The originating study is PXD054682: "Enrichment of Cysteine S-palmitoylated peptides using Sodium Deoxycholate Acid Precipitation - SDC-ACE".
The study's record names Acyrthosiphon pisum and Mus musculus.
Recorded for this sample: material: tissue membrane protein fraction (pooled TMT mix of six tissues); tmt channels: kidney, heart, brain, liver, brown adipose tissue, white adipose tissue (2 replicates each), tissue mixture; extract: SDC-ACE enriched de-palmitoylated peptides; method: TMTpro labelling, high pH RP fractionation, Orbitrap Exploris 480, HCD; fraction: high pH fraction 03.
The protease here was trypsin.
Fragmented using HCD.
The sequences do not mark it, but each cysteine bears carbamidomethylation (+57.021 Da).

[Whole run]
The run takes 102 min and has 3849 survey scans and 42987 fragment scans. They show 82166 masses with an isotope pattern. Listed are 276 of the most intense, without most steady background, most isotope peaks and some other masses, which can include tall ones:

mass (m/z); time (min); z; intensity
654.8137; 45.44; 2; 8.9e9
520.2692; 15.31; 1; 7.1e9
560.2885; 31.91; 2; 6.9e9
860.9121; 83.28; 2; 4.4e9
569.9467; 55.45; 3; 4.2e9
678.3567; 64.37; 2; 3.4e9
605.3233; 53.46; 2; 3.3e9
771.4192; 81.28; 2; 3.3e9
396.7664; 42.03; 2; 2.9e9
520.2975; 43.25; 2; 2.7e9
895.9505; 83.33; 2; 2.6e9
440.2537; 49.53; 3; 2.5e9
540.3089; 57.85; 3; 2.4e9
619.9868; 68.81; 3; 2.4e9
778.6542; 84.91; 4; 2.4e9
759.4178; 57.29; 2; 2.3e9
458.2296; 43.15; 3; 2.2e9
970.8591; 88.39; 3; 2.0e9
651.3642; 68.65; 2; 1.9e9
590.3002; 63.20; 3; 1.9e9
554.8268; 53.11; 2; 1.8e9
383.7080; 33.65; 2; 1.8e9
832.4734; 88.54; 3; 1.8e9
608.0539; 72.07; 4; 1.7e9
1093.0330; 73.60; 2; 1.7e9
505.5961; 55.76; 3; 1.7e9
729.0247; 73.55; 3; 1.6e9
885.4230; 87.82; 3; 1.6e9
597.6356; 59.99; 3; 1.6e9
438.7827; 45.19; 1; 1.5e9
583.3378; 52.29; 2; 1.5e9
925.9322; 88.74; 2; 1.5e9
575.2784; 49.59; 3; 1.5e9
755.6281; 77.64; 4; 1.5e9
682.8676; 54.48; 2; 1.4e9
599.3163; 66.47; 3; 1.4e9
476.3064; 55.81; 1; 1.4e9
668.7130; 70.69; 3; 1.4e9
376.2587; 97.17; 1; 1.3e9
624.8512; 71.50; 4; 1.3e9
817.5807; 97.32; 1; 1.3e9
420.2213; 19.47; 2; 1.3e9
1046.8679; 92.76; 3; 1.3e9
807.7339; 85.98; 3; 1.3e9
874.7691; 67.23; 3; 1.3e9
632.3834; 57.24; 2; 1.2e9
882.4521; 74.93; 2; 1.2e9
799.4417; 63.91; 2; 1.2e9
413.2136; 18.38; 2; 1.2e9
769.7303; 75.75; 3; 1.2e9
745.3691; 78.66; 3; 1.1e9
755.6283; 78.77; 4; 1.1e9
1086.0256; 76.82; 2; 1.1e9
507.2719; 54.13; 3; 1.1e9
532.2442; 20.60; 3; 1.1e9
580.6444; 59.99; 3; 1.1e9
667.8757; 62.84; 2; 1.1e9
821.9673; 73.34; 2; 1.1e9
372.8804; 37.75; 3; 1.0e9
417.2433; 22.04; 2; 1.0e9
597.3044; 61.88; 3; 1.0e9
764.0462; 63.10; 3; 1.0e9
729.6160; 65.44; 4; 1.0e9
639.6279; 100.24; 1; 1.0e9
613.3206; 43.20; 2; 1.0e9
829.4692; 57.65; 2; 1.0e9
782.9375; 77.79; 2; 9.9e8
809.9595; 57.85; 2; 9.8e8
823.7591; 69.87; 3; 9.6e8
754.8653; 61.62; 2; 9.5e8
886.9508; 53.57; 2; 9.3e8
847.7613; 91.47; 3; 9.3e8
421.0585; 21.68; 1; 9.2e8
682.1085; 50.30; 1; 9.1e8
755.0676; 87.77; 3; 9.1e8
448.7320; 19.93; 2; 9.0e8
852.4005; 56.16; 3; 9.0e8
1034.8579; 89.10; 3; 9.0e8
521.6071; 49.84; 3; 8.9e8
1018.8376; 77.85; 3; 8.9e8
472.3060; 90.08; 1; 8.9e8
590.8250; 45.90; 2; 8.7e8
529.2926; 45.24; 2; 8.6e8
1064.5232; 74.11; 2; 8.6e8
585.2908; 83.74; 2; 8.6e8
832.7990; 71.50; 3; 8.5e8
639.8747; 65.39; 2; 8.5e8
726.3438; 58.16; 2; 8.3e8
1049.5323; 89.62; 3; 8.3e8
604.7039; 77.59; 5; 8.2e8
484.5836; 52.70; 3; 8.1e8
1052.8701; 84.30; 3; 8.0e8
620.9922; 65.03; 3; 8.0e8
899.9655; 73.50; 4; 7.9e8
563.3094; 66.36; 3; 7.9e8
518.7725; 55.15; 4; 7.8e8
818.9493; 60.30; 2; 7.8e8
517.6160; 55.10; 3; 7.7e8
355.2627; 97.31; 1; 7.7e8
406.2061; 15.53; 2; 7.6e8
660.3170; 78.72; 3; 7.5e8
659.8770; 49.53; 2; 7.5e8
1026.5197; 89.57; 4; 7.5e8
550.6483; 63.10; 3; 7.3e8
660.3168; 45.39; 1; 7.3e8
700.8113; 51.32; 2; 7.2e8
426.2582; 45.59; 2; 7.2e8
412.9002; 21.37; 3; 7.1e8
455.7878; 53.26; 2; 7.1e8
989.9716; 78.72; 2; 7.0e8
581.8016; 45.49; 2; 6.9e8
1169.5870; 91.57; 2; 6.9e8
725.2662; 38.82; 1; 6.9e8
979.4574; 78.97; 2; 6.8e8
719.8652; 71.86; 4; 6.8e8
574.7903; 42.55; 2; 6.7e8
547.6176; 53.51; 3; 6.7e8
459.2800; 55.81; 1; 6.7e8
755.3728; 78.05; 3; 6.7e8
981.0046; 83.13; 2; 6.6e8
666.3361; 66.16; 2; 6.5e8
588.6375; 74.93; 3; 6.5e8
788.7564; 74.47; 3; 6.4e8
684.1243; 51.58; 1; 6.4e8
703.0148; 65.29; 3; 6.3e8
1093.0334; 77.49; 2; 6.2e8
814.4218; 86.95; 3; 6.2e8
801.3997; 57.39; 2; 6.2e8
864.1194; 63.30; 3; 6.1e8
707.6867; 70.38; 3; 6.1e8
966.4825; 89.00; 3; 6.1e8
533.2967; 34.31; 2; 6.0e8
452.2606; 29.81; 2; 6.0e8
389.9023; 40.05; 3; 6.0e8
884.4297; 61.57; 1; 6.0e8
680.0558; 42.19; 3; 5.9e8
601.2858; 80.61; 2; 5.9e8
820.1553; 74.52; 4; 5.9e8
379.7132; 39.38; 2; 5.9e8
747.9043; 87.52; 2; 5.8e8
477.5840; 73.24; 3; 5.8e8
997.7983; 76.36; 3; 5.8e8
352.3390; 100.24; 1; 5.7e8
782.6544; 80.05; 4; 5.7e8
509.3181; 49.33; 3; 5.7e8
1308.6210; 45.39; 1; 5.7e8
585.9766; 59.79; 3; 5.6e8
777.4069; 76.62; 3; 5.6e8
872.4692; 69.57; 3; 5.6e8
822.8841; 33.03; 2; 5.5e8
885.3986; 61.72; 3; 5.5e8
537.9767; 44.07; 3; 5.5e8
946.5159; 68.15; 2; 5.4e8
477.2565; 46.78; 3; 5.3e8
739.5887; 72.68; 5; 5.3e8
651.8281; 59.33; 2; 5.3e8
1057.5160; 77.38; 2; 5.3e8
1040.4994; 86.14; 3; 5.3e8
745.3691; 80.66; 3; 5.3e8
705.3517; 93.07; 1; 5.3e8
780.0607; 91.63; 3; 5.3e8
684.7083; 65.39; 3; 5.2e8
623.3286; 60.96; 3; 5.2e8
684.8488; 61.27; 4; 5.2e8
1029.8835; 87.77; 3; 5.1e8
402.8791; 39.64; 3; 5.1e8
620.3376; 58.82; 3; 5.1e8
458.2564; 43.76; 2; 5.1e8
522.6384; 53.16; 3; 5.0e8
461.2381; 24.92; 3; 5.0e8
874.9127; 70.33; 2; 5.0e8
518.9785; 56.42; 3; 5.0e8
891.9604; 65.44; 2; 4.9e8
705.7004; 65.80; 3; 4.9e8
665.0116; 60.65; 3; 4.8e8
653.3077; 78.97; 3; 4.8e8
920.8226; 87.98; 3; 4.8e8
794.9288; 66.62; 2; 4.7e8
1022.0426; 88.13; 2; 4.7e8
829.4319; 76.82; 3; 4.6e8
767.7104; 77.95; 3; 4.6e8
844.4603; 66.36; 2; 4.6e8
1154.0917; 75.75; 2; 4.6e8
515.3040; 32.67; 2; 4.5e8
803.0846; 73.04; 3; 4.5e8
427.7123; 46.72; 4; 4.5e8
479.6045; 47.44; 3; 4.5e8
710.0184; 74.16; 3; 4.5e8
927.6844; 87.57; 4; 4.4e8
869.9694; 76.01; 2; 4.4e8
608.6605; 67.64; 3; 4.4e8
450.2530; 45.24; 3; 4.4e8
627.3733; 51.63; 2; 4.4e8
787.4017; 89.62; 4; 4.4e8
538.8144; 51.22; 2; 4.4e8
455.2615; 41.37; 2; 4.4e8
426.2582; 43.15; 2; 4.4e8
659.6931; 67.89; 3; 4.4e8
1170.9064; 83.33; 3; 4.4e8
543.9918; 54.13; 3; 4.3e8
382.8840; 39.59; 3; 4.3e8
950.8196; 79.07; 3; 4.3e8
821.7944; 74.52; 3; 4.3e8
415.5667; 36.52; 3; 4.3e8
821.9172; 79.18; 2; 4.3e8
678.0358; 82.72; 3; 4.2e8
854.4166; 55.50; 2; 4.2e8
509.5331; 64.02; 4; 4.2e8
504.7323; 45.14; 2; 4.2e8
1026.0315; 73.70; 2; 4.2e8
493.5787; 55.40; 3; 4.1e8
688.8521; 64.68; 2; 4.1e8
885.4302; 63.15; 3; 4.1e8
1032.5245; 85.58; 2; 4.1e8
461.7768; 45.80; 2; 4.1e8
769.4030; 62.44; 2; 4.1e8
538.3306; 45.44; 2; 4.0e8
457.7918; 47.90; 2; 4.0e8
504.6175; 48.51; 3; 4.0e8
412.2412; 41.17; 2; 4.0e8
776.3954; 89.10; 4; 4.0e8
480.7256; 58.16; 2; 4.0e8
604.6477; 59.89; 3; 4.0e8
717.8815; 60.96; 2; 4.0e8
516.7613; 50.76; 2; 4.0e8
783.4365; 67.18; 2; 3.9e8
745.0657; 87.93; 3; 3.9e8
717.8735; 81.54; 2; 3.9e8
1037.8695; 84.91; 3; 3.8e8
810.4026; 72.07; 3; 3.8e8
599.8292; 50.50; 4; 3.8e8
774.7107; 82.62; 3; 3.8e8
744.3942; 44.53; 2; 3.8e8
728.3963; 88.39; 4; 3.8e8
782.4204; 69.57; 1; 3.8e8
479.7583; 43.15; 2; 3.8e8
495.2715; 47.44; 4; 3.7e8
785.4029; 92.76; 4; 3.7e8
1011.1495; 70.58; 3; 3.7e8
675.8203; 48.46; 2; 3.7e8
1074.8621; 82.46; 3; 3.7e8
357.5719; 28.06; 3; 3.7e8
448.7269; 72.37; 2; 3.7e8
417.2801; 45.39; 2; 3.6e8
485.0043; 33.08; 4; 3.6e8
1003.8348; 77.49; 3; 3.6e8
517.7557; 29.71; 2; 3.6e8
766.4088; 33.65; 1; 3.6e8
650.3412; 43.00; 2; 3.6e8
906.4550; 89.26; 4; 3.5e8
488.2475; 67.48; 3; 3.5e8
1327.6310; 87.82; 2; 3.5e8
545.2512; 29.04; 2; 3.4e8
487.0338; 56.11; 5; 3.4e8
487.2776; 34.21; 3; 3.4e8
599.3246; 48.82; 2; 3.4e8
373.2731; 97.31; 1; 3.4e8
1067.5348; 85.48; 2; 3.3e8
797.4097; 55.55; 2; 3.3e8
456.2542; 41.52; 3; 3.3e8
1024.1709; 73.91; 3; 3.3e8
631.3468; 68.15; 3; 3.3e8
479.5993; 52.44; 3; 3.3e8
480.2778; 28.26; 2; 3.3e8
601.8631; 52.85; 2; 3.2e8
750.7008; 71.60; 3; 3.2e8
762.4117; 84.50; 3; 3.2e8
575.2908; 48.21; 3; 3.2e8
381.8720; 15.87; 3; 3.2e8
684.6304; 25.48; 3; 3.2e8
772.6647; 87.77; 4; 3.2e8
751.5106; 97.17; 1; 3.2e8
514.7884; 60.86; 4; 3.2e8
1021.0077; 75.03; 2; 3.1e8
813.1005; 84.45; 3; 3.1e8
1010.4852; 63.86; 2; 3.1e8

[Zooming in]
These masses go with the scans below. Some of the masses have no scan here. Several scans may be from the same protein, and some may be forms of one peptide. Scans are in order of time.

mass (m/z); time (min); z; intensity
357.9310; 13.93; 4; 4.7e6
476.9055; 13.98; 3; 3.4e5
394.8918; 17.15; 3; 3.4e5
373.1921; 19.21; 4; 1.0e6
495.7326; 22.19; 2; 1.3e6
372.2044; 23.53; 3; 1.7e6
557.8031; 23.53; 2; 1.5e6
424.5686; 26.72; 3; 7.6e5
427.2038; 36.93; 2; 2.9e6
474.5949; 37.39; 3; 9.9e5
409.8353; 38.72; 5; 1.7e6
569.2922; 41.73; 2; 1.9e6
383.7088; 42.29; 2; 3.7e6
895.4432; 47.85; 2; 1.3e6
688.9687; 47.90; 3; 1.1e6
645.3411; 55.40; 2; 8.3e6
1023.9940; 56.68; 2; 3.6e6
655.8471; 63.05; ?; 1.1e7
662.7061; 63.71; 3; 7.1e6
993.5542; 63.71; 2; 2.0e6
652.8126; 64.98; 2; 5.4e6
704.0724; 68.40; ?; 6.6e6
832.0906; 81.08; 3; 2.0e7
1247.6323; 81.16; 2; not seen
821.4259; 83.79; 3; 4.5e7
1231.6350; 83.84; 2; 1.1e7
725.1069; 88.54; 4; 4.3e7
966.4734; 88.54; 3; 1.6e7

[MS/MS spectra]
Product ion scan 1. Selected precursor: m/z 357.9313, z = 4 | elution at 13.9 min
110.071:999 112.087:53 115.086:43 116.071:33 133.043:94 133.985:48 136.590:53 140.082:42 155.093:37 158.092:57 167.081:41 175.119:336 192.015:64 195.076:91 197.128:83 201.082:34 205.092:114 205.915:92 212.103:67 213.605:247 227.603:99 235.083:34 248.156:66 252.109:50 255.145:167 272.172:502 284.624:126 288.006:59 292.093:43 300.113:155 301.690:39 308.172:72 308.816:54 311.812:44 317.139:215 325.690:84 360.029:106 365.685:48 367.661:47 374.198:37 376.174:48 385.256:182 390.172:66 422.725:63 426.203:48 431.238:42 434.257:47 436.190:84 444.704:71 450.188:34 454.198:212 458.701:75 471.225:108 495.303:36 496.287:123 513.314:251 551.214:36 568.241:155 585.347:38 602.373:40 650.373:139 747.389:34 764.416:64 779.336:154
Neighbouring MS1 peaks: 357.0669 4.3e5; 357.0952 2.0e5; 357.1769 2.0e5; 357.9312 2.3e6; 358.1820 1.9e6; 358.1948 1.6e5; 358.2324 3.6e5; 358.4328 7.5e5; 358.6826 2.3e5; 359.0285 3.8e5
Putative peptide: CRHNPNHQLPR
Certainty: near certain
From: BMP/retinoic acid-inducible neural-specific protein 1 (Brinp1, Q920P3)
Matched peaks:
110.071  H immonium
112.087  R-NH3 immonium
133.043  a1
136.590  y2++
158.092  y1-NH3
175.119  y1
212.103  internal NP
227.603  b3++
252.109  internal HN
255.145  y2-NH3
272.172  y2
284.624  b4++
300.113  b2-NH3
317.139  b2
325.690  y5++
374.198  y6-NH3++
385.256  y3
390.172  b6++
422.725  y7-NH3++
426.203  a3
431.238  y7++
436.190  b3-H2O
450.188  b7-NH3++
454.198  b3
458.701  b7++
495.303  y4-H2O
496.287  y4-NH3
513.314  y4
551.214  b4-NH3
568.241  b4
650.373  y5
747.389  y6-NH3
764.416  y6
779.336  b6

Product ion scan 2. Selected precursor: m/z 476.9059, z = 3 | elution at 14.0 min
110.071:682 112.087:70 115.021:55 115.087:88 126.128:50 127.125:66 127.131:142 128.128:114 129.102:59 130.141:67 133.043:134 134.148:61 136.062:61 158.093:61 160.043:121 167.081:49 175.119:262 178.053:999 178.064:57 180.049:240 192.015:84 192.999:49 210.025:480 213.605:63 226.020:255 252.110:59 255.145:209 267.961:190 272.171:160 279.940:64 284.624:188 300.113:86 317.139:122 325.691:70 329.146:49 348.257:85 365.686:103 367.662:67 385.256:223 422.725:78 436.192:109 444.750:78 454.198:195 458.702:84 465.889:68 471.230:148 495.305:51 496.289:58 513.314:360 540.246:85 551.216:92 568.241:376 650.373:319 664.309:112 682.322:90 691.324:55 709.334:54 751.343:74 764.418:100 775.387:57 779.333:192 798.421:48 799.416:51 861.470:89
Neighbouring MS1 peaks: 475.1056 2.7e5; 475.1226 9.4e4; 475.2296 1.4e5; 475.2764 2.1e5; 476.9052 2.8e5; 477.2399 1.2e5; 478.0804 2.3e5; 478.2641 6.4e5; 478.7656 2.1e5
The same neutral mass as scan 1, in a different charge state and at about the same time. The peaks in common include scan 1's b7++, y1, y2, y3, y4, y5, y5++ and y6.
Putative peptide: CRHNPNHQLPR
Certainty: near certain
From: BMP/retinoic acid-inducible neural-specific protein 1 (Brinp1, Q920P3)
Matched peaks:
110.071  H immonium
112.087  R-NH3 immonium
133.043  a1
158.093  y1-NH3
175.119  y1
252.110  internal HN
255.145  y2-NH3
272.171  y2
284.624  b4++
300.113  b2-NH3
317.139  b2
325.691  y5++
385.256  y3
422.725  y7-NH3++
436.192  b3-H2O
454.198  b3
458.702  b7++
471.230  precursor-NH3+++
495.305  y4-H2O
496.289  y4-NH3
513.314  y4
540.246  a4
551.216  b4-NH3
568.241  b4
650.373  y5
751.343  a6
764.418  y6
779.333  b6
861.470  y7

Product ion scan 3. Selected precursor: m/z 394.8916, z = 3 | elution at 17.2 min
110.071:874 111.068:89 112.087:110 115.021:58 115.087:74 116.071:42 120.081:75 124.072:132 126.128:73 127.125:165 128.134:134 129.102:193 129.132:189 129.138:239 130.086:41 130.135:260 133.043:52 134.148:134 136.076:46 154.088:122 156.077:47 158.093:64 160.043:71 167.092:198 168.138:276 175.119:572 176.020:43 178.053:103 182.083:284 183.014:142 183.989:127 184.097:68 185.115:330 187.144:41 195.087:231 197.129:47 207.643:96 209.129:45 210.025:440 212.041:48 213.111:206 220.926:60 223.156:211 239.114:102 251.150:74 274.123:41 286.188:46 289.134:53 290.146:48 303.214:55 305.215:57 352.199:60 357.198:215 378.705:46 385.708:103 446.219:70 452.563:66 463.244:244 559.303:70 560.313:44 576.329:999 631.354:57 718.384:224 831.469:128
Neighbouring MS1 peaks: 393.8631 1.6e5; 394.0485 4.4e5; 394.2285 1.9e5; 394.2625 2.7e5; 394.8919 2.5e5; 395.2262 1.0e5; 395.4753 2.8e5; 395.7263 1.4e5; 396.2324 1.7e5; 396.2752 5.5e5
Putative peptide: ITHISAEQKR
Certainty: near certain
From: Carbohydrate-responsive element-binding protein (Mlxipl, Q99MZ3)
Matched peaks:
110.071  H immonium
112.087  R-NH3 immonium
158.093  y1-NH3
175.119  y1
187.144  a2
197.129  b2-H2O
286.188  y2-NH3
303.214  y2
352.199  b3
357.198  y9+++
560.313  y4
631.354  y5
718.384  y6
831.469  y7

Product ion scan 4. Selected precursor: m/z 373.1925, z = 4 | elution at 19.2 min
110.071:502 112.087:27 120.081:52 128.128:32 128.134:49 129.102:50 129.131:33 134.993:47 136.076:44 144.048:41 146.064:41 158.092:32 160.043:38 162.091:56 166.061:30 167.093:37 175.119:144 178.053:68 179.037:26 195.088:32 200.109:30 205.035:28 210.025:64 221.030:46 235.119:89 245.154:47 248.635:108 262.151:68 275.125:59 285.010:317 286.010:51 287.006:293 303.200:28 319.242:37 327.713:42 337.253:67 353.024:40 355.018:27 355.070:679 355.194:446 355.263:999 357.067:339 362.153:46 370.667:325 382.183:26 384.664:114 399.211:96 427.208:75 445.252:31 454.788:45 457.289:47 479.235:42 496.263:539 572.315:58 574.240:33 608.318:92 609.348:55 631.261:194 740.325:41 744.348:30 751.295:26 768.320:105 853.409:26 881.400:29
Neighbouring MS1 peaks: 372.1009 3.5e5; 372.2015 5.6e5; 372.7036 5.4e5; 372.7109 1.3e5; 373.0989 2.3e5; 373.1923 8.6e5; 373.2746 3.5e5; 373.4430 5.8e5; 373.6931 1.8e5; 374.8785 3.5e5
Putative peptide: LCRQEGHLPHSR
Certainty: very likely
From: F-box/WD repeat-containing protein 8 (Fbxw8, Q8BIA4)
Matched peaks:
110.071  H immonium
112.087  R-NH3 immonium
158.092  y1-NH3
175.119  y1
200.109  y3++
248.635  y4++
262.151  y2
382.183  y3-NH3
399.211  y3
479.235  y4-NH3
496.263  y4
574.240  internal CRQE
609.348  y5
744.348  b6
853.409  a7
881.400  b7

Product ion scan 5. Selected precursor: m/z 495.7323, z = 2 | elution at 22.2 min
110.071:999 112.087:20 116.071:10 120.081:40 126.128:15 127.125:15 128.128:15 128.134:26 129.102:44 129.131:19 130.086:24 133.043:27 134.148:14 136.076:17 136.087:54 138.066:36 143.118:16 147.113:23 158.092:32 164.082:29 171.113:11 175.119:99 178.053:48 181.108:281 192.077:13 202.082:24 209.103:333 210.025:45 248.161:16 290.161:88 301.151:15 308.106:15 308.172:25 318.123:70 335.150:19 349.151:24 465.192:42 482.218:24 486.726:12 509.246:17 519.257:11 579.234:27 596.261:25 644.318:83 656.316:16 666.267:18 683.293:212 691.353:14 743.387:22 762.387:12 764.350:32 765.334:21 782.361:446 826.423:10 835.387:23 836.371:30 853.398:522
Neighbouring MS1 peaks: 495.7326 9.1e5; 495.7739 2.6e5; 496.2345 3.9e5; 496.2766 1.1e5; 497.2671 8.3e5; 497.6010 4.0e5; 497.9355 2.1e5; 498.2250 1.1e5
Putative peptide: HAVSNFCR
Certainty: near certain
From: Kelch-like protein 31 (Klhl31, Q8BWA5)
Matched peaks:
110.071  H immonium
112.087  R-NH3 immonium
120.081  F immonium
133.043  C(cam) immonium
143.118  internal AV-CO
158.092  y1-NH3
171.113  internal AV
175.119  y1
181.108  a2
202.082  internal SN
209.103  b2
290.161  b3-H2O
301.151  internal VSN
308.106  internal FC
308.172  b3
318.123  y2-NH3
335.150  y2
349.151  internal SNF
465.192  y3-NH3
482.218  y3
486.726  precursor-H2O++
509.246  b5
579.234  y4-NH3
596.261  y4
656.316  b6
666.267  y5-NH3
683.293  y5
764.350  y6-H2O
765.334  y6-NH3
782.361  y6
835.387  y7-H2O
836.371  y7-NH3
853.398  y7

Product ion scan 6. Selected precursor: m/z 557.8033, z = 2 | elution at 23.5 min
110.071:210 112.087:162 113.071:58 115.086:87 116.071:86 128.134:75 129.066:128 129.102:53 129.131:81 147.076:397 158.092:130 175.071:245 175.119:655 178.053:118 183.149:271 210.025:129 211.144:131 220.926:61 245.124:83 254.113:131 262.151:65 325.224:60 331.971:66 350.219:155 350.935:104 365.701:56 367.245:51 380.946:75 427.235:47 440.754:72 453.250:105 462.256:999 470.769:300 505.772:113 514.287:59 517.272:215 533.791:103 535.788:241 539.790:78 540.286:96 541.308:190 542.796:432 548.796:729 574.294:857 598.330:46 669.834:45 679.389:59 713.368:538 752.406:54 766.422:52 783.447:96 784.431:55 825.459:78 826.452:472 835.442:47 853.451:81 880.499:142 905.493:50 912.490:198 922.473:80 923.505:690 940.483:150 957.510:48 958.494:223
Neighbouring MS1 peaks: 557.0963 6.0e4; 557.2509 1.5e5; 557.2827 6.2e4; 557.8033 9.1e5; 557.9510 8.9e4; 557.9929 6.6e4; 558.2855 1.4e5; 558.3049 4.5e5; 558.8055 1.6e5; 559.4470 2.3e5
Putative peptide: SSPLRGPGTSR
Certainty: near certain
From: Myelin-associated oligodendrocyte basic protein (Mobp, Q9D2P8)
Matched peaks:
112.087  R-NH3 immonium
147.076  a2
158.092  y1-NH3
175.071  b2
175.119  y1
183.149  internal PL-CO
211.144  internal PL
245.124  y2-NH3
254.113  b3-H2O
262.151  y2
365.701  y7++
367.245  internal PLR
427.235  b9++
462.256  y9-NH3++
470.769  y9++
505.772  y10-NH3++
514.287  y10++
517.272  y5
541.308  b5
548.796  precursor-H2O++
574.294  y6
598.330  b6
713.368  y7-NH3
752.406  b8
825.459  a9
826.452  y8-NH3
835.442  b9-H2O
853.451  b9
912.490  a10
922.473  b10-H2O
923.505  y9-NH3
940.483  b10

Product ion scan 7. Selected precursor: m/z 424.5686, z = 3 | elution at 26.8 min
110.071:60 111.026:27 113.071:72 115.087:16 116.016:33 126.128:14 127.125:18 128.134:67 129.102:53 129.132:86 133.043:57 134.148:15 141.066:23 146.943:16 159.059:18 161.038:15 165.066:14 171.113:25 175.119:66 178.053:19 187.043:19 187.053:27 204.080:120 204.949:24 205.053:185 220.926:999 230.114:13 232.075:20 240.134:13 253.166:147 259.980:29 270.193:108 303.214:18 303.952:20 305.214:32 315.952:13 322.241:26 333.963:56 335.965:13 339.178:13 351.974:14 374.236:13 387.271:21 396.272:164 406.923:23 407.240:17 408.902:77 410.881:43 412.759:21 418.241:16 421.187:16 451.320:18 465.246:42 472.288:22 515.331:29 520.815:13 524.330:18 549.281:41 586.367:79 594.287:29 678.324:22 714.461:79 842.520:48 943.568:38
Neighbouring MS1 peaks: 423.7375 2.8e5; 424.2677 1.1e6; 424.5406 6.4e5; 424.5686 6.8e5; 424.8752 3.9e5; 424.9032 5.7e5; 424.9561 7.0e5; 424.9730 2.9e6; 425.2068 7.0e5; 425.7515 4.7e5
Putative peptide: CAPTQKAQIVR
Certainty: near certain
From: Probable phospholipid-transporting ATPase IIA (Atp9a, O70228)
Matched peaks:
133.043  a1
175.119  y1
204.080  a2
232.075  b2
387.271  y3
472.288  y8++
515.331  y4
520.815  y9++
586.367  y5
714.461  y6
842.520  y7
943.568  y8

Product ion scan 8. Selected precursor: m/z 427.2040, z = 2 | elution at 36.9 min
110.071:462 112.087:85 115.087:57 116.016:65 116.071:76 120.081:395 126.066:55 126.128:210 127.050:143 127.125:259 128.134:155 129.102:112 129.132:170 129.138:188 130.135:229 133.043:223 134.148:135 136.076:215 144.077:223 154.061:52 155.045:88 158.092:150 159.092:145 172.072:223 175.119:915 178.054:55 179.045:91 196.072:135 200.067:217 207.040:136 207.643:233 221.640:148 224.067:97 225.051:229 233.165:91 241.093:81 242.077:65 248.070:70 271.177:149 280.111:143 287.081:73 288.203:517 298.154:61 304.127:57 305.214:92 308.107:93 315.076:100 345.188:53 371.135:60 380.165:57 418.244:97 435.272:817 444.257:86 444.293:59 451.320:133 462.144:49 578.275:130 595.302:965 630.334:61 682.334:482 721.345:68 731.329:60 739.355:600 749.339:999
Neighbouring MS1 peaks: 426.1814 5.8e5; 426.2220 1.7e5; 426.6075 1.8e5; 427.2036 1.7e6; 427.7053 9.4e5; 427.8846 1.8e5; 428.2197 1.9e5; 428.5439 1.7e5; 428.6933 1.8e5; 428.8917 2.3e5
Putative peptide: NGSCFLR
Certainty: near certain
From: Probable phospholipid-transporting ATPase IIA (Atp9a, O70228)
Matched peaks:
112.087  R-NH3 immonium
120.081  F immonium
133.043  C(cam) immonium
144.077  a2
154.061  b2-H2O
155.045  b2-NH3
158.092  y1-NH3
172.072  b2
175.119  y1
241.093  b3-H2O
242.077  b3-NH3
248.070  internal SC
271.177  y2-NH3
280.111  internal CF-CO
288.203  y2
298.154  y4++
308.107  internal CF
418.244  y3-NH3
435.272  y3
578.275  y4-NH3
595.302  y4
682.334  y5
721.345  y6-H2O
739.355  y6

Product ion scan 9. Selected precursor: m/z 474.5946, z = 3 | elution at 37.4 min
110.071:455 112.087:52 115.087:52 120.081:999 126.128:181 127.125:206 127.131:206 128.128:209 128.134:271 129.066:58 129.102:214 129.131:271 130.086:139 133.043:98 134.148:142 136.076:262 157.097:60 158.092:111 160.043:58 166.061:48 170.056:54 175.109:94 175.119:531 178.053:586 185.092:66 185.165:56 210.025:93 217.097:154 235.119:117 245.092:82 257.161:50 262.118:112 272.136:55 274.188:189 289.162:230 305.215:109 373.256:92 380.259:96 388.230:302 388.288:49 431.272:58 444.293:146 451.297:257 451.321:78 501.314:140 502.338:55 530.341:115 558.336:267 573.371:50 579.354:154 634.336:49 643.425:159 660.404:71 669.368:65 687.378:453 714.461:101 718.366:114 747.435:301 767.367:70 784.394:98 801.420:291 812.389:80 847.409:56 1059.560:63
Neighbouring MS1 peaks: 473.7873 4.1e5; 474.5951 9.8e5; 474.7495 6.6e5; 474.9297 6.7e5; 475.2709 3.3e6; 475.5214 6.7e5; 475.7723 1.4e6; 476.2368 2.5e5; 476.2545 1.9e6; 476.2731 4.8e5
Putative peptide: PHKLVEGCLVGGR
Certainty: near certain
From: NADH dehydrogenase [ubiquinone] flavoprotein 1, mitochondrial (Ndufv1, Q91YT0)
Matched peaks:
110.071  H immonium
112.087  R-NH3 immonium
133.043  C(cam) immonium
158.092  y1-NH3
175.119  y1
235.119  b2
272.136  y3-NH3
289.162  y3
388.230  y4
501.314  y5
558.336  b5-NH3
687.378  b6-NH3
718.366  y7
847.409  y8
1059.560  y10

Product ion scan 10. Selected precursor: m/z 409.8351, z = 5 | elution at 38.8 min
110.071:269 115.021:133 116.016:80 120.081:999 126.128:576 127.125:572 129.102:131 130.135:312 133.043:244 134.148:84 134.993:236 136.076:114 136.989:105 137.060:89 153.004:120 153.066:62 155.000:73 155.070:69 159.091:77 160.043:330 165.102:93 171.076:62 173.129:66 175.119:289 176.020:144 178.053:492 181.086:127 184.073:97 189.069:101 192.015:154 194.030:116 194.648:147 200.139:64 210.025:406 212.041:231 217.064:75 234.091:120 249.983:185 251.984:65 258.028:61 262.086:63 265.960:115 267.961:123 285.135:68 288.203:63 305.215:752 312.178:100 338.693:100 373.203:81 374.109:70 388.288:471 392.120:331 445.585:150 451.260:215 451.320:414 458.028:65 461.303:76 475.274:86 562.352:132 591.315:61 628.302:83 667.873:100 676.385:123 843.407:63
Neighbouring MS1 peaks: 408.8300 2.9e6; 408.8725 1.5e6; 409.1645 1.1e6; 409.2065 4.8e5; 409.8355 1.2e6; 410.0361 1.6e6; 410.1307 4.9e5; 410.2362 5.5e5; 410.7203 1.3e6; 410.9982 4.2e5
Putative peptide: unassigned

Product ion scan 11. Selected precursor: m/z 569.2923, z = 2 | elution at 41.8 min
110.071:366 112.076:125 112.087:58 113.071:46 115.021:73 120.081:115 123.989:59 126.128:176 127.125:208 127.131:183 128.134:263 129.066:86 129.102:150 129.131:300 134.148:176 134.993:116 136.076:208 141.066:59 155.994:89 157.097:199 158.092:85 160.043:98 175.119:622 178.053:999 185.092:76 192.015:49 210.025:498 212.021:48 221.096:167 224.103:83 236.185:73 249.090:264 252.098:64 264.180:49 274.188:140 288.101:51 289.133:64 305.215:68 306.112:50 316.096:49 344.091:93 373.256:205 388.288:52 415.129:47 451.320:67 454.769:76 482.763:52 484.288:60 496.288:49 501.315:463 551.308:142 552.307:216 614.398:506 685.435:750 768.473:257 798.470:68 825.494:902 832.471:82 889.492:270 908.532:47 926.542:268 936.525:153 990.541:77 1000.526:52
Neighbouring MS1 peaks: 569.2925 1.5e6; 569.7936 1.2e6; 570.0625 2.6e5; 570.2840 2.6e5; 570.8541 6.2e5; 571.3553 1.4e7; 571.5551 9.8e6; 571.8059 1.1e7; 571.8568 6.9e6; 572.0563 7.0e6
Putative peptide: M(+15.99)TGM(+15.99)ALQVVR
Certainty: near certain
From: Mitochondrial dicarboxylate carrier (Slc25a10, Q9QZD8)
Matched peaks:
112.087  R-NH3 immonium
158.092  y1-NH3
175.119  y1
185.092  b2-CH4SO
221.096  a2
249.090  b2
274.188  y2
288.101  b3-H2O
306.112  b3
373.256  y3
484.288  y4-NH3
501.315  y4
614.398  y5
685.435  y6
768.473  y7-CH4SO
825.494  y8-CH4SO
832.471  y7
889.492  y8
926.542  y9-CH4SO
990.541  y9

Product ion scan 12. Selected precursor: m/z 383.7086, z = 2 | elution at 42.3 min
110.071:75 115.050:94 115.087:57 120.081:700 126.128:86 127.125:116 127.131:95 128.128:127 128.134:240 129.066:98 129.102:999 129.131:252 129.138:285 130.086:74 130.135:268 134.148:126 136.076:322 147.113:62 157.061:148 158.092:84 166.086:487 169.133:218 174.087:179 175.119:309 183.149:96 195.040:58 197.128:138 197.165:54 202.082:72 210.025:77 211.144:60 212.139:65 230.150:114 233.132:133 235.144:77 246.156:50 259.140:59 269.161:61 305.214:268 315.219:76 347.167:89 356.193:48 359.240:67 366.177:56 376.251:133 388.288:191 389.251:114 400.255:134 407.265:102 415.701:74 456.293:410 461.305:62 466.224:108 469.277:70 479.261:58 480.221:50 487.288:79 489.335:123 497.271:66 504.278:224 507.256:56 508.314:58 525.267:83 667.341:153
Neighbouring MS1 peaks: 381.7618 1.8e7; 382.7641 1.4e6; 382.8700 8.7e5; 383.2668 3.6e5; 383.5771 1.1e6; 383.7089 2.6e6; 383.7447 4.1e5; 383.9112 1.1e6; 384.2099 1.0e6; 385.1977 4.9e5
Putative peptide: NSGTKLF
Certainty: long shot
From: NADH dehydrogenase [ubiquinone] flavoprotein 1, mitochondrial (Ndufv1, Q91YT0), if the peptide is right
Matched peaks:
120.081  F immonium
166.086  y1
174.087  a2
202.082  b2
407.265  y3
508.314  y4

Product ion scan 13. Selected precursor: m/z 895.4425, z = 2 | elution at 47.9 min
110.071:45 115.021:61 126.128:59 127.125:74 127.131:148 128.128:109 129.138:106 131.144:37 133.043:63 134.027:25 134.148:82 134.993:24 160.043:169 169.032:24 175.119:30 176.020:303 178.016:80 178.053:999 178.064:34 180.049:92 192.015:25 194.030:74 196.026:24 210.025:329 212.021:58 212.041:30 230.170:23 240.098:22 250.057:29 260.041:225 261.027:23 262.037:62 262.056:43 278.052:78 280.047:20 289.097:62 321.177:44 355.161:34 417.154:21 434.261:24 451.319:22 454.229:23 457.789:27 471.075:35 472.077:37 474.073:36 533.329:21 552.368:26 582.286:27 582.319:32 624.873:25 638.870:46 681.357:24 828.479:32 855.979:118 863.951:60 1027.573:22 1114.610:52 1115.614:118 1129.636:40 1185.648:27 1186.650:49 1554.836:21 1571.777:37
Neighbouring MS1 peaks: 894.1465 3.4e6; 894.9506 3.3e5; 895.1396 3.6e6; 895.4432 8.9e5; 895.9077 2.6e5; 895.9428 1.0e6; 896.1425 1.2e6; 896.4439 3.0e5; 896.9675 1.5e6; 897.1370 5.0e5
Putative peptide: TSCQQAPEQVQVLSSK
Certainty: very likely
From: Cholinephosphotransferase 1 (Chpt1, D3YU39)
Matched peaks:
133.043  C(cam) immonium
321.177  y3
434.261  y4
533.329  y5
1114.610  y10
1185.648  y11

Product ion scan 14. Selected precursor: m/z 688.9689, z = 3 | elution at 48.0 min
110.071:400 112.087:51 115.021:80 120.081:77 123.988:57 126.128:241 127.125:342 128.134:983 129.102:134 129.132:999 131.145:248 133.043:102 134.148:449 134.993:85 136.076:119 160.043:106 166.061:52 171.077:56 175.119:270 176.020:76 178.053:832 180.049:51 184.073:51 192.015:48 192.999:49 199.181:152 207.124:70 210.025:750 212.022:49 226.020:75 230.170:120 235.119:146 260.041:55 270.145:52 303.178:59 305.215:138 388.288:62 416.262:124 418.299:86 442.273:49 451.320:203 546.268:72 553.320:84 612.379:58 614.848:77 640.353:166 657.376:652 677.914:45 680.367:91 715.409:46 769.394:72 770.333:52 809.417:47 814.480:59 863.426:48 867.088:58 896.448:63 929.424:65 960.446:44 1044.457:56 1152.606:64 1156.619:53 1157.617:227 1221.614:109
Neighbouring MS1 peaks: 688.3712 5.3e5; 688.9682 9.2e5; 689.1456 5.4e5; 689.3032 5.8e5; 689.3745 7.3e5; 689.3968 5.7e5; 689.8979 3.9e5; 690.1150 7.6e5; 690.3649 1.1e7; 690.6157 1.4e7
Putative peptide: (-17.03)-QSIPHMSQEDCESHLQR
Certainty: very likely
From: Ribonuclease P protein subunit p29 (Pop4, Q9CR08)
Matched peaks:
110.071  H immonium
112.087  R-NH3 immonium
133.043  C(cam) immonium
171.077  a2
175.119  y1
303.178  y2
416.262  y3
546.268  b5
553.320  y4
640.353  y5
769.394  y6
929.424  y7
1044.457  y8

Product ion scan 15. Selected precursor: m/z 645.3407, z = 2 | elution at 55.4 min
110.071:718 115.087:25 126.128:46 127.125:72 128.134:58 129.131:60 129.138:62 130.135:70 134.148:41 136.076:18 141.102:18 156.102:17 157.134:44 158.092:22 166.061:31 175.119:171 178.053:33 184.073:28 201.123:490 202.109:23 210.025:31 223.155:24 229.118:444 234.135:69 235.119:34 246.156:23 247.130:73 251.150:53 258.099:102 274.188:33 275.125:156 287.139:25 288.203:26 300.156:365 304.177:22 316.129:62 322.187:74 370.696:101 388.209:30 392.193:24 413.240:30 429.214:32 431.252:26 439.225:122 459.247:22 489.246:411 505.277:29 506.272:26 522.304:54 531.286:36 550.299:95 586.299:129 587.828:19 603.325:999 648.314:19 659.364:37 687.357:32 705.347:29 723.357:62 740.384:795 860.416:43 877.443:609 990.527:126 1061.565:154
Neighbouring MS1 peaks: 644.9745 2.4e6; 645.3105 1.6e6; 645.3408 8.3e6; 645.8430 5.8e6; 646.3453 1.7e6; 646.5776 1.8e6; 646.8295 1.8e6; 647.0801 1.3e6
Putative peptide: unidentified

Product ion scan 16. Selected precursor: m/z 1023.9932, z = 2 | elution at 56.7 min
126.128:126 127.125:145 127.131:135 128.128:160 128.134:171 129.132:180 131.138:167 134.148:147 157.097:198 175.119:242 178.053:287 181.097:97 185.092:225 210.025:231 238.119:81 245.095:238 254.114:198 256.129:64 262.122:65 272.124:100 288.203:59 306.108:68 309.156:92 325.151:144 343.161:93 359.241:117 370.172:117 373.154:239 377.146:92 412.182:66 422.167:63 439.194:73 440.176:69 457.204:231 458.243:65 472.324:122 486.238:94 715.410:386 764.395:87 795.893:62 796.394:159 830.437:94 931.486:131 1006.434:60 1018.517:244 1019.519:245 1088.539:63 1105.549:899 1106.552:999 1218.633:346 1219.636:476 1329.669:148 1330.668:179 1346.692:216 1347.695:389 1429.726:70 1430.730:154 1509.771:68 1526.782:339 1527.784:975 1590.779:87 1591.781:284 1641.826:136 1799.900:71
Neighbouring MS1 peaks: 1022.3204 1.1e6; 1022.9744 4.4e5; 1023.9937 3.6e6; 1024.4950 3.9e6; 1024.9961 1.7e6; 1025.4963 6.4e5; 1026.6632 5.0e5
Putative peptide: SPSANPM(+15.99)QISSTDNELAIR
Certainty: near certain
From: Cubilin (Cubn, Q9JLB4)
Matched peaks:
157.097  a2
175.119  y1
185.092  b2
238.119  internal PSA-H2O
254.114  b3-H2O
256.129  internal PSA
272.124  b3
288.203  y2
325.151  b4-H2O
343.161  b4
359.241  y3
370.172  internal PSAN
373.154  internal PM(+15.99)Q
439.194  b5-H2O
440.176  b5-NH3
457.204  b5
472.324  y4
486.238  internal PM(+15.99)QI
715.410  y6
795.893  y14++
830.437  y7
931.486  y8
1018.517  y9
1019.519  y9 isotope
1105.549  y10
1106.552  y10 isotope
1218.633  y11
1219.636  y11 isotope
1329.669  y12-NH3
1330.668  y12-NH3 isotope
1346.692  y12
1429.726  y13-CH4SO
1526.782  y14-CH4SO
1590.779  y14

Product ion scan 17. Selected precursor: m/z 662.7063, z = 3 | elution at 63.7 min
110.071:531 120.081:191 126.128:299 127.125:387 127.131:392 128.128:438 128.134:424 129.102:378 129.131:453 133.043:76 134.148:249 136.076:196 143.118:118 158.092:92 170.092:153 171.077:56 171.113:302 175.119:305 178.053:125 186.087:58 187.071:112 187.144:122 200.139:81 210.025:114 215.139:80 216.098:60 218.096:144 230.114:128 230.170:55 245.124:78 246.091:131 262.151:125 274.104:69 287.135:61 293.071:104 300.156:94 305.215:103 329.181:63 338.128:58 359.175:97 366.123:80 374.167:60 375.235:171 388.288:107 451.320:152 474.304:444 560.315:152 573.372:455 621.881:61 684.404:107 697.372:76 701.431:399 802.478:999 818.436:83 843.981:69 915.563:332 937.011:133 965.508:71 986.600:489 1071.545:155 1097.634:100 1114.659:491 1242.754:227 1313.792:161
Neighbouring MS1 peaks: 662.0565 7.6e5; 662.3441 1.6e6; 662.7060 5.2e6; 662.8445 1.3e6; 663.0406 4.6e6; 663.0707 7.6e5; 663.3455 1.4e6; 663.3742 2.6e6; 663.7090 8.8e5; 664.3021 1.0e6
Putative peptide: LGESTNAAKQAITQVVISR
Certainty: near certain
From: Sideroflexin-1 (Sfxn1, Q99JR1)
Matched peaks:
143.118  a2
158.092  y1-NH3
171.113  b2
175.119  y1
186.087  internal NA
187.071  internal GE
187.144  internal IT-CO
200.139  internal AK
215.139  internal IT
216.098  internal TN
230.114  internal TQ
245.124  y2-NH3
262.151  y2
274.104  internal GES
287.135  internal TNA
300.156  b3
329.181  internal TQV
374.167  internal STNA
375.235  y3
474.304  y4
573.372  y5
621.881  y11++
684.404  y6-NH3
701.431  y6
802.478  y7
843.981  y16++
915.563  y8
937.011  y18++
986.600  y9
1071.545  b11
1097.634  y10-NH3
1114.659  y10
1242.754  y11
1313.792  y12

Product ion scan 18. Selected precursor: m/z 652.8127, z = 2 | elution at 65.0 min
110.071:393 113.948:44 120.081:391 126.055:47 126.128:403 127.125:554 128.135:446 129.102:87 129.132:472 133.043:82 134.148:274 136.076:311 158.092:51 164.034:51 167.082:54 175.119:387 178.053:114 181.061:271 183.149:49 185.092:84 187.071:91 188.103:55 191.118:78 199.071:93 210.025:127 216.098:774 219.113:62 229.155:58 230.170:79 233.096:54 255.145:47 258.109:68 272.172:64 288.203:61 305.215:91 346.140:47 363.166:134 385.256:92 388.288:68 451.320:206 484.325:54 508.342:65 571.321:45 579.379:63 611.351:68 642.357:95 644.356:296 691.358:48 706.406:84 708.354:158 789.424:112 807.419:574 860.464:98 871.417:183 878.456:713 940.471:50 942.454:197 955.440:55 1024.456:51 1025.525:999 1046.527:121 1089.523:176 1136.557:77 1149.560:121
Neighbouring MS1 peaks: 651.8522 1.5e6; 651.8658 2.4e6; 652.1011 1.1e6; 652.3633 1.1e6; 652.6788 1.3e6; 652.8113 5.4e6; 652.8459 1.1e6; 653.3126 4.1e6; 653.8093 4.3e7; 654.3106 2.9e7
Putative peptide: SQFAYCM(+15.99)LIR
Certainty: near certain
From: Coatomer subunit gamma-2 (Copg2, Q9QXK3)
Matched peaks:
120.081  F immonium
133.043  C(cam) immonium
136.076  Y immonium
158.092  y1-NH3
175.119  y1
188.103  a2
199.071  b2-NH3
216.098  b2
288.203  y2
346.140  b3-NH3
363.166  b3
484.325  y4-CH4SO
644.356  y5-CH4SO
708.354  y5
807.419  y6-CH4SO
871.417  y6
878.456  y7-CH4SO
942.454  y7
1025.525  y8-CH4SO
1089.523  y8
Likely interfering peptide: EMGEAFAADIPR (2+, m/z 653.81): y2 272.172, y3 385.256, y5 571.321, y6 642.357, y7 789.424, y8 860.464, y10 1046.527

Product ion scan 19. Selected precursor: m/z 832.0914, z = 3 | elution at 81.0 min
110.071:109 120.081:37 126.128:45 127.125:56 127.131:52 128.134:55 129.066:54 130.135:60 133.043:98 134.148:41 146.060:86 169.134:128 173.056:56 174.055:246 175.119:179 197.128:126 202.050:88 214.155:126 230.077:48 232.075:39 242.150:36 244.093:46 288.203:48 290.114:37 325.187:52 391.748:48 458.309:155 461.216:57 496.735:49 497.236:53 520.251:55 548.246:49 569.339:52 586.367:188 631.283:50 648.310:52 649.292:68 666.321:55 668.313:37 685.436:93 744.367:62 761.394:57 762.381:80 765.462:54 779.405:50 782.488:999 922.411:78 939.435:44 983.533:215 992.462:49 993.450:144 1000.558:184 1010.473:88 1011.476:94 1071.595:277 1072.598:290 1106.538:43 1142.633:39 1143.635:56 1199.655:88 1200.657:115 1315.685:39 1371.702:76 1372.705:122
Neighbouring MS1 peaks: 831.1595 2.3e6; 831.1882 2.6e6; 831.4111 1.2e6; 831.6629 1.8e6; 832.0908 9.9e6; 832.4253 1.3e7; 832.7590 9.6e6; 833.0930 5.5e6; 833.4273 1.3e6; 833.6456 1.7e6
Putative peptide: QIEGHTICALGDGAAW(+31.99)PVQGLIR
Certainty: very likely
From: NADH dehydrogenase [ubiquinone] flavoprotein 1, mitochondrial (Ndufv1, Q91YT0)
Matched peaks:
110.071  H immonium
129.066  internal GA
133.043  C(cam) immonium
169.134  internal PV-CO
173.056  internal GD
175.119  y1
197.128  internal PV
214.155  a2
230.077  internal GDG
232.075  internal CA
242.150  b2
244.093  internal DGA
288.203  y2
290.114  internal AW(+31.99)
325.187  internal PVQ
391.748  y7++
458.309  y4
461.216  b8-H2O++
496.735  b9-H2O++
497.236  b9-H2O++ isotope
548.246  b5-NH3
569.339  y5-NH3
586.367  y5
648.310  b12++
649.292  b6-NH3
666.321  b6
685.436  y6
761.394  b7-H2O
762.381  b7-NH3
765.462  y7-NH3
779.405  b7
782.488  y7
922.411  b8-NH3
939.435  b8
983.533  y8-NH3
992.462  b9-H2O
993.450  b9-NH3
1000.558  y8
1010.473  b9
1011.476  b9 isotope
1071.595  y9
1072.598  y9 isotope
1106.538  b10-NH3
1142.633  y10
1199.655  y11
1200.657  y11 isotope
1371.702  y13
1372.705  y13 isotope

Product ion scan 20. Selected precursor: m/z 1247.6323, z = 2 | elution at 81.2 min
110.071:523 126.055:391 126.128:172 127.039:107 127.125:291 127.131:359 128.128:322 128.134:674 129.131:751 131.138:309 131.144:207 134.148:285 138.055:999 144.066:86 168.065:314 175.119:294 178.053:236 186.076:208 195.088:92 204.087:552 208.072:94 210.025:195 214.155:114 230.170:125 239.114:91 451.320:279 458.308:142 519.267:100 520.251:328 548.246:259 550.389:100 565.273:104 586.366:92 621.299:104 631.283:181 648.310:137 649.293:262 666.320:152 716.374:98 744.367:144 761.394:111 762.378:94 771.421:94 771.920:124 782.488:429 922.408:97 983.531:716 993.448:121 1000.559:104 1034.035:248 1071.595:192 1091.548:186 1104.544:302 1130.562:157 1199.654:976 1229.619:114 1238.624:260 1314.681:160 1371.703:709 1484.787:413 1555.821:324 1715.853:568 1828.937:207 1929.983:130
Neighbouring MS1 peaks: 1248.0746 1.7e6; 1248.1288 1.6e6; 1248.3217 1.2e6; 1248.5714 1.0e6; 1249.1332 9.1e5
The same neutral mass as scan 19, in a different charge state and at about the same time. Recurring here: that scan's y1, y4, y5, y7, y8, y9, y11 and y13.
Putative peptide: QIEGHTICALGDGAAW(+31.99)PVQGLIR
Certainty: very likely
From: NADH dehydrogenase [ubiquinone] flavoprotein 1, mitochondrial (Ndufv1, Q91YT0)
Matched peaks:
110.071  H immonium
175.119  y1
195.088  internal GH
214.155  a2
239.114  internal HT
458.308  y4
548.246  b5-NH3
565.273  b5
586.366  y5
648.310  b12++
649.293  b6-NH3
666.320  b6
761.394  b7-H2O
762.378  b7-NH3
782.488  y7
922.408  b8-NH3
983.531  y8-NH3
993.448  b9-NH3
1000.559  y8
1034.035  y19++
1071.595  y9
1199.654  y11
1238.624  precursor-H2O++
1314.681  y12
1371.703  y13
1484.787  y14
1555.821  y15
1715.853  y16
1828.937  y17
1929.983  y18

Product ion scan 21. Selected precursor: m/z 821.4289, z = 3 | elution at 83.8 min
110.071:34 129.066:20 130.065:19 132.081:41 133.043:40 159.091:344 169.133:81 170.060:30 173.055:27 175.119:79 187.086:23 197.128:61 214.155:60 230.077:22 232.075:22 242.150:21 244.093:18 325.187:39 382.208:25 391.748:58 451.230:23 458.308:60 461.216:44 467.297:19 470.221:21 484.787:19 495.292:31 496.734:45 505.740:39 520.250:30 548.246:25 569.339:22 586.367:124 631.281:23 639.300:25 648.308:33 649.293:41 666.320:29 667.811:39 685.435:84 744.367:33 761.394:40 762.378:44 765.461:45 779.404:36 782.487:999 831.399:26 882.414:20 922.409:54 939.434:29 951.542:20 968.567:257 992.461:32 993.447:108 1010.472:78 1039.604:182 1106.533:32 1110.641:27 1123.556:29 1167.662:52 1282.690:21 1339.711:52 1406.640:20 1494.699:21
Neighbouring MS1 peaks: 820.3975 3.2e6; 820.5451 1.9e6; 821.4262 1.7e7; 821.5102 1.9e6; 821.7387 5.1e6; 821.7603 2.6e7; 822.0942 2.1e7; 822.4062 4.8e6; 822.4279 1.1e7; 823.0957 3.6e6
Compared with scan 20, the neutral mass is about 31.99 Da lighter. The peaks in common include that scan's b6, b12++, y1, y4, y5 and y7. Moved by the same mass: that scan's y8 to 968.567, y9 to 1039.604, y11 to 1167.662, y12 to 1282.690, y13 to 1339.711.
Putative peptide: QIEGHTICALGDGAAWPVQGLIR
Certainty: near certain
From: NADH dehydrogenase [ubiquinone] flavoprotein 1, mitochondrial (Ndufv1, Q91YT0)
Matched peaks:
110.071  H immonium
129.066  internal GA
133.043  C(cam) immonium
159.091  W immonium
169.133  internal PV-CO
173.055  internal GD
175.119  y1
197.128  internal PV
214.155  a2
230.077  internal GDG
232.075  internal CA
242.150  b2
244.093  internal DGA
325.187  internal PVQ
382.208  internal PVQG
391.748  y7++
458.308  y4
461.216  b8-H2O++
470.221  b8++
484.787  y8++
495.292  internal PVQGL
496.734  b9-H2O++
505.740  b9++
548.246  b5-NH3
569.339  y5-NH3
586.367  y5
639.300  b12-H2O++
648.308  b12++
649.293  b6-NH3
666.320  b6
667.811  b13-H2O++
685.435  y6
761.394  b7-H2O
762.378  b7-NH3
765.461  y7-NH3
779.404  b7
782.487  y7
922.409  b8-NH3
939.434  b8
951.542  y8-NH3
968.567  y8
992.461  b9-H2O
993.447  b9-NH3
1010.472  b9
1039.604  y9
1106.533  b10-NH3
1110.641  y10
1123.556  b10
1167.662  y11
1282.690  y12
1339.711  y13
1406.640  b14-NH3
1494.699  b15

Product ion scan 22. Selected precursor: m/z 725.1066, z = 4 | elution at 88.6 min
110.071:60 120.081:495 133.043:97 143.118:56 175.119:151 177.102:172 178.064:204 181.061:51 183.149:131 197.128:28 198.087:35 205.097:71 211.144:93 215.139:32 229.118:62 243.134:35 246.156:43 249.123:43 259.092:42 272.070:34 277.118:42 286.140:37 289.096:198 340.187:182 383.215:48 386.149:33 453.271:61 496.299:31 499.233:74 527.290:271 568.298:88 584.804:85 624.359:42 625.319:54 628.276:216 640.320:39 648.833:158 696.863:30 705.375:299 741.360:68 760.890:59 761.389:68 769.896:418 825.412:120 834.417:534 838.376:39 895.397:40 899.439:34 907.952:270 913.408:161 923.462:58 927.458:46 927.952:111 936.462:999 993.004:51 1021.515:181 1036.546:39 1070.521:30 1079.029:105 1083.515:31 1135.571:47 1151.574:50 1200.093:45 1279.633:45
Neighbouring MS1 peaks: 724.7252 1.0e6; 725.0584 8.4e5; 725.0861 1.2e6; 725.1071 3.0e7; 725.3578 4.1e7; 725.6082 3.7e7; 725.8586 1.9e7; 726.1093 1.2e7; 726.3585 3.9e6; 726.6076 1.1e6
Putative peptide: CQPLELDGLGFEELQDLCRQLHAR
Certainty: near certain
From: Troponin I, cardiac muscle (Tnni3, P48787)
Matched peaks:
110.071  H immonium
120.081  F immonium
133.043  a1
175.119  y1
177.102  internal GF-CO
183.149  internal PL-CO
205.097  internal GF
211.144  internal PL
215.139  internal LE-CO
229.118  internal LD
243.134  internal LE
246.156  y2
249.123  internal FE-CO
259.092  internal EE
272.070  b2-NH3
277.118  internal FE
286.140  internal LDG
289.096  b2
340.187  internal PLE
383.215  y3
386.149  b3
453.271  internal PLEL
496.299  y4
499.233  b4
527.290  y8++
568.298  internal PLELD
584.804  y9++
624.359  y5
625.319  internal PLELDG
628.276  b5
640.320  y10-NH3++
648.833  y10++
696.863  y11-NH3++
705.375  y11++
741.360  b6
760.890  y12-H2O++
761.389  y12-NH3++
769.896  y12++
825.412  y13-H2O++
834.417  y13++
838.376  b7-H2O
895.397  b8-H2O
899.439  y14-NH3++
907.952  y14++
913.408  b8
923.462  y7-NH3
927.458  y15-H2O++
927.952  y15-NH3++
936.462  y15++
993.004  y16++
1021.515  y17++
1036.546  y8-NH3
1070.521  y18-NH3++
1079.029  y18++
1083.515  b10
1135.571  y19++
1151.574  y9-NH3
1200.093  y20++
1279.633  y10-NH3

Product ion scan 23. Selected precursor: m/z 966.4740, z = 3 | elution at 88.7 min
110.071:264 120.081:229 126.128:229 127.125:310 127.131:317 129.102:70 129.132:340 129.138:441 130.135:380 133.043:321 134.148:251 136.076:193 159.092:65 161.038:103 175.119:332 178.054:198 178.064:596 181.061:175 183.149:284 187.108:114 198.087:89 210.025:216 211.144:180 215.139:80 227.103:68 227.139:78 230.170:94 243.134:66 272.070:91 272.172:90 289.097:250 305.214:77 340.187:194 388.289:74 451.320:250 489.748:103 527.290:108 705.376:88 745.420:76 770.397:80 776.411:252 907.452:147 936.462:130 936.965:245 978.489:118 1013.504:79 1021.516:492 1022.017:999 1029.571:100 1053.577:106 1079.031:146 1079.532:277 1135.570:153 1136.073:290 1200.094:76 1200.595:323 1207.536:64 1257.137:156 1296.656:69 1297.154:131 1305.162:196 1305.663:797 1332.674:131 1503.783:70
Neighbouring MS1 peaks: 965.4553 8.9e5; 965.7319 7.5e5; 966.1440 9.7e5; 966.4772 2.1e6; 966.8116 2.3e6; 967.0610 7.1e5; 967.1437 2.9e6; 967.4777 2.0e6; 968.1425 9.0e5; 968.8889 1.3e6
Same neutral mass as scan 22, at another charge and at about the same time. The peaks in common include scan 22's y1, y8++, y11++, y15++, y17++, y18++, y19++ and y20++.
Putative peptide: CQPLELDGLGFEELQDLCRQLHAR
Certainty: very likely
From: Troponin I, cardiac muscle (Tnni3, P48787)
Matched peaks:
110.071  H immonium
120.081  F immonium
133.043  a1
175.119  y1
272.070  b2-NH3
289.097  b2
340.187  internal PLE
527.290  y8++
705.376  y11++
936.462  y15++
936.965  y15++ isotope
1021.516  y17++
1022.017  y17++ isotope
1053.577  y8
1079.031  y18++
1079.532  y18++ isotope
1135.570  y19++
1136.073  y19++ isotope
1200.094  y20++
1296.656  y10
1305.162  y22++

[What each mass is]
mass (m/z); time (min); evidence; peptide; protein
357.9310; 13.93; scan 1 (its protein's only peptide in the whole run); CRHNPNHQLPR; Brinp1 (rests on one peptide)
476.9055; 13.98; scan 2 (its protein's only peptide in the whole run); CRHNPNHQLPR; Brinp1 (rests on one peptide)
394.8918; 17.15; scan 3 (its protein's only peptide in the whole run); ITHISAEQKR; Mlxipl (rests on one peptide)
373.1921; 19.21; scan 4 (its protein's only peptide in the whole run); LCRQEGHLPHSR; Fbxw8 (rests on one peptide)
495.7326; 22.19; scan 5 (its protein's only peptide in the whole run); HAVSNFCR; Klhl31 (rests on one peptide)
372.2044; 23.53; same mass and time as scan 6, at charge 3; SSPLRGPGTSR; Mobp
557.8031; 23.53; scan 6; SSPLRGPGTSR; Mobp
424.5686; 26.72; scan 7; CAPTQKAQIVR; Atp9a
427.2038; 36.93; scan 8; NGSCFLR; Atp9a
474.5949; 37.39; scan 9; PHKLVEGCLVGGR; Ndufv1
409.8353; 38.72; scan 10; unlabelled; -
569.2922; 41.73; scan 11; M(+15.99)TGM(+15.99)ALQVVR; Slc25a10
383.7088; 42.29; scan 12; NSGTKLF (only a guess); Ndufv1, if the peptide is right
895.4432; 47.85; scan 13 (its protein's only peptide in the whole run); TSCQQAPEQVQVLSSK; Chpt1 (rests on one peptide)
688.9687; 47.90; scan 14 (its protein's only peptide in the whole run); (-17.03)-QSIPHMSQEDCESHLQR; Pop4 (rests on one peptide)
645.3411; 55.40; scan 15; unlabelled; -
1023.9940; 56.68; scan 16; SPSANPM(+15.99)QISSTDNELAIR; Cubn
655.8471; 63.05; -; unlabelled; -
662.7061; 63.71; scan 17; LGESTNAAKQAITQVVISR; Sfxn1
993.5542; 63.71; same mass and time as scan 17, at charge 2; LGESTNAAKQAITQVVISR; Sfxn1
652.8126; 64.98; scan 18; SQFAYCM(+15.99)LIR; Copg2
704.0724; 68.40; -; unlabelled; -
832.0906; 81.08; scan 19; QIEGHTICALGDGAAW(+31.99)PVQGLIR; Ndufv1
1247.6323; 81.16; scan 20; QIEGHTICALGDGAAW(+31.99)PVQGLIR; Ndufv1
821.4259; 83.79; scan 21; QIEGHTICALGDGAAWPVQGLIR; Ndufv1
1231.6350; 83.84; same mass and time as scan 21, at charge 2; QIEGHTICALGDGAAWPVQGLIR; Ndufv1
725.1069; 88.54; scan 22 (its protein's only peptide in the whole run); CQPLELDGLGFEELQDLCRQLHAR; Tnni3 (rests on one peptide)
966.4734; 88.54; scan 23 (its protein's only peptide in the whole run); CQPLELDGLGFEELQDLCRQLHAR; Tnni3 (rests on one peptide)

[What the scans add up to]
- Scans 7 and 8: 2 peptides of Probable phospholipid-transporting ATPase IIA (Atp9a, O70228). These scans cover residues 182-188 and 760-770 of its 1047 residues.
- Scans 9, 19, 20 and 21: 2 peptides of NADH dehydrogenase [ubiquinone] flavoprotein 1, mitochondrial (Ndufv1, Q91YT0). These scans cover residues 135-147 and 418-440 of its 464 residues. Scan 12 may belong here too.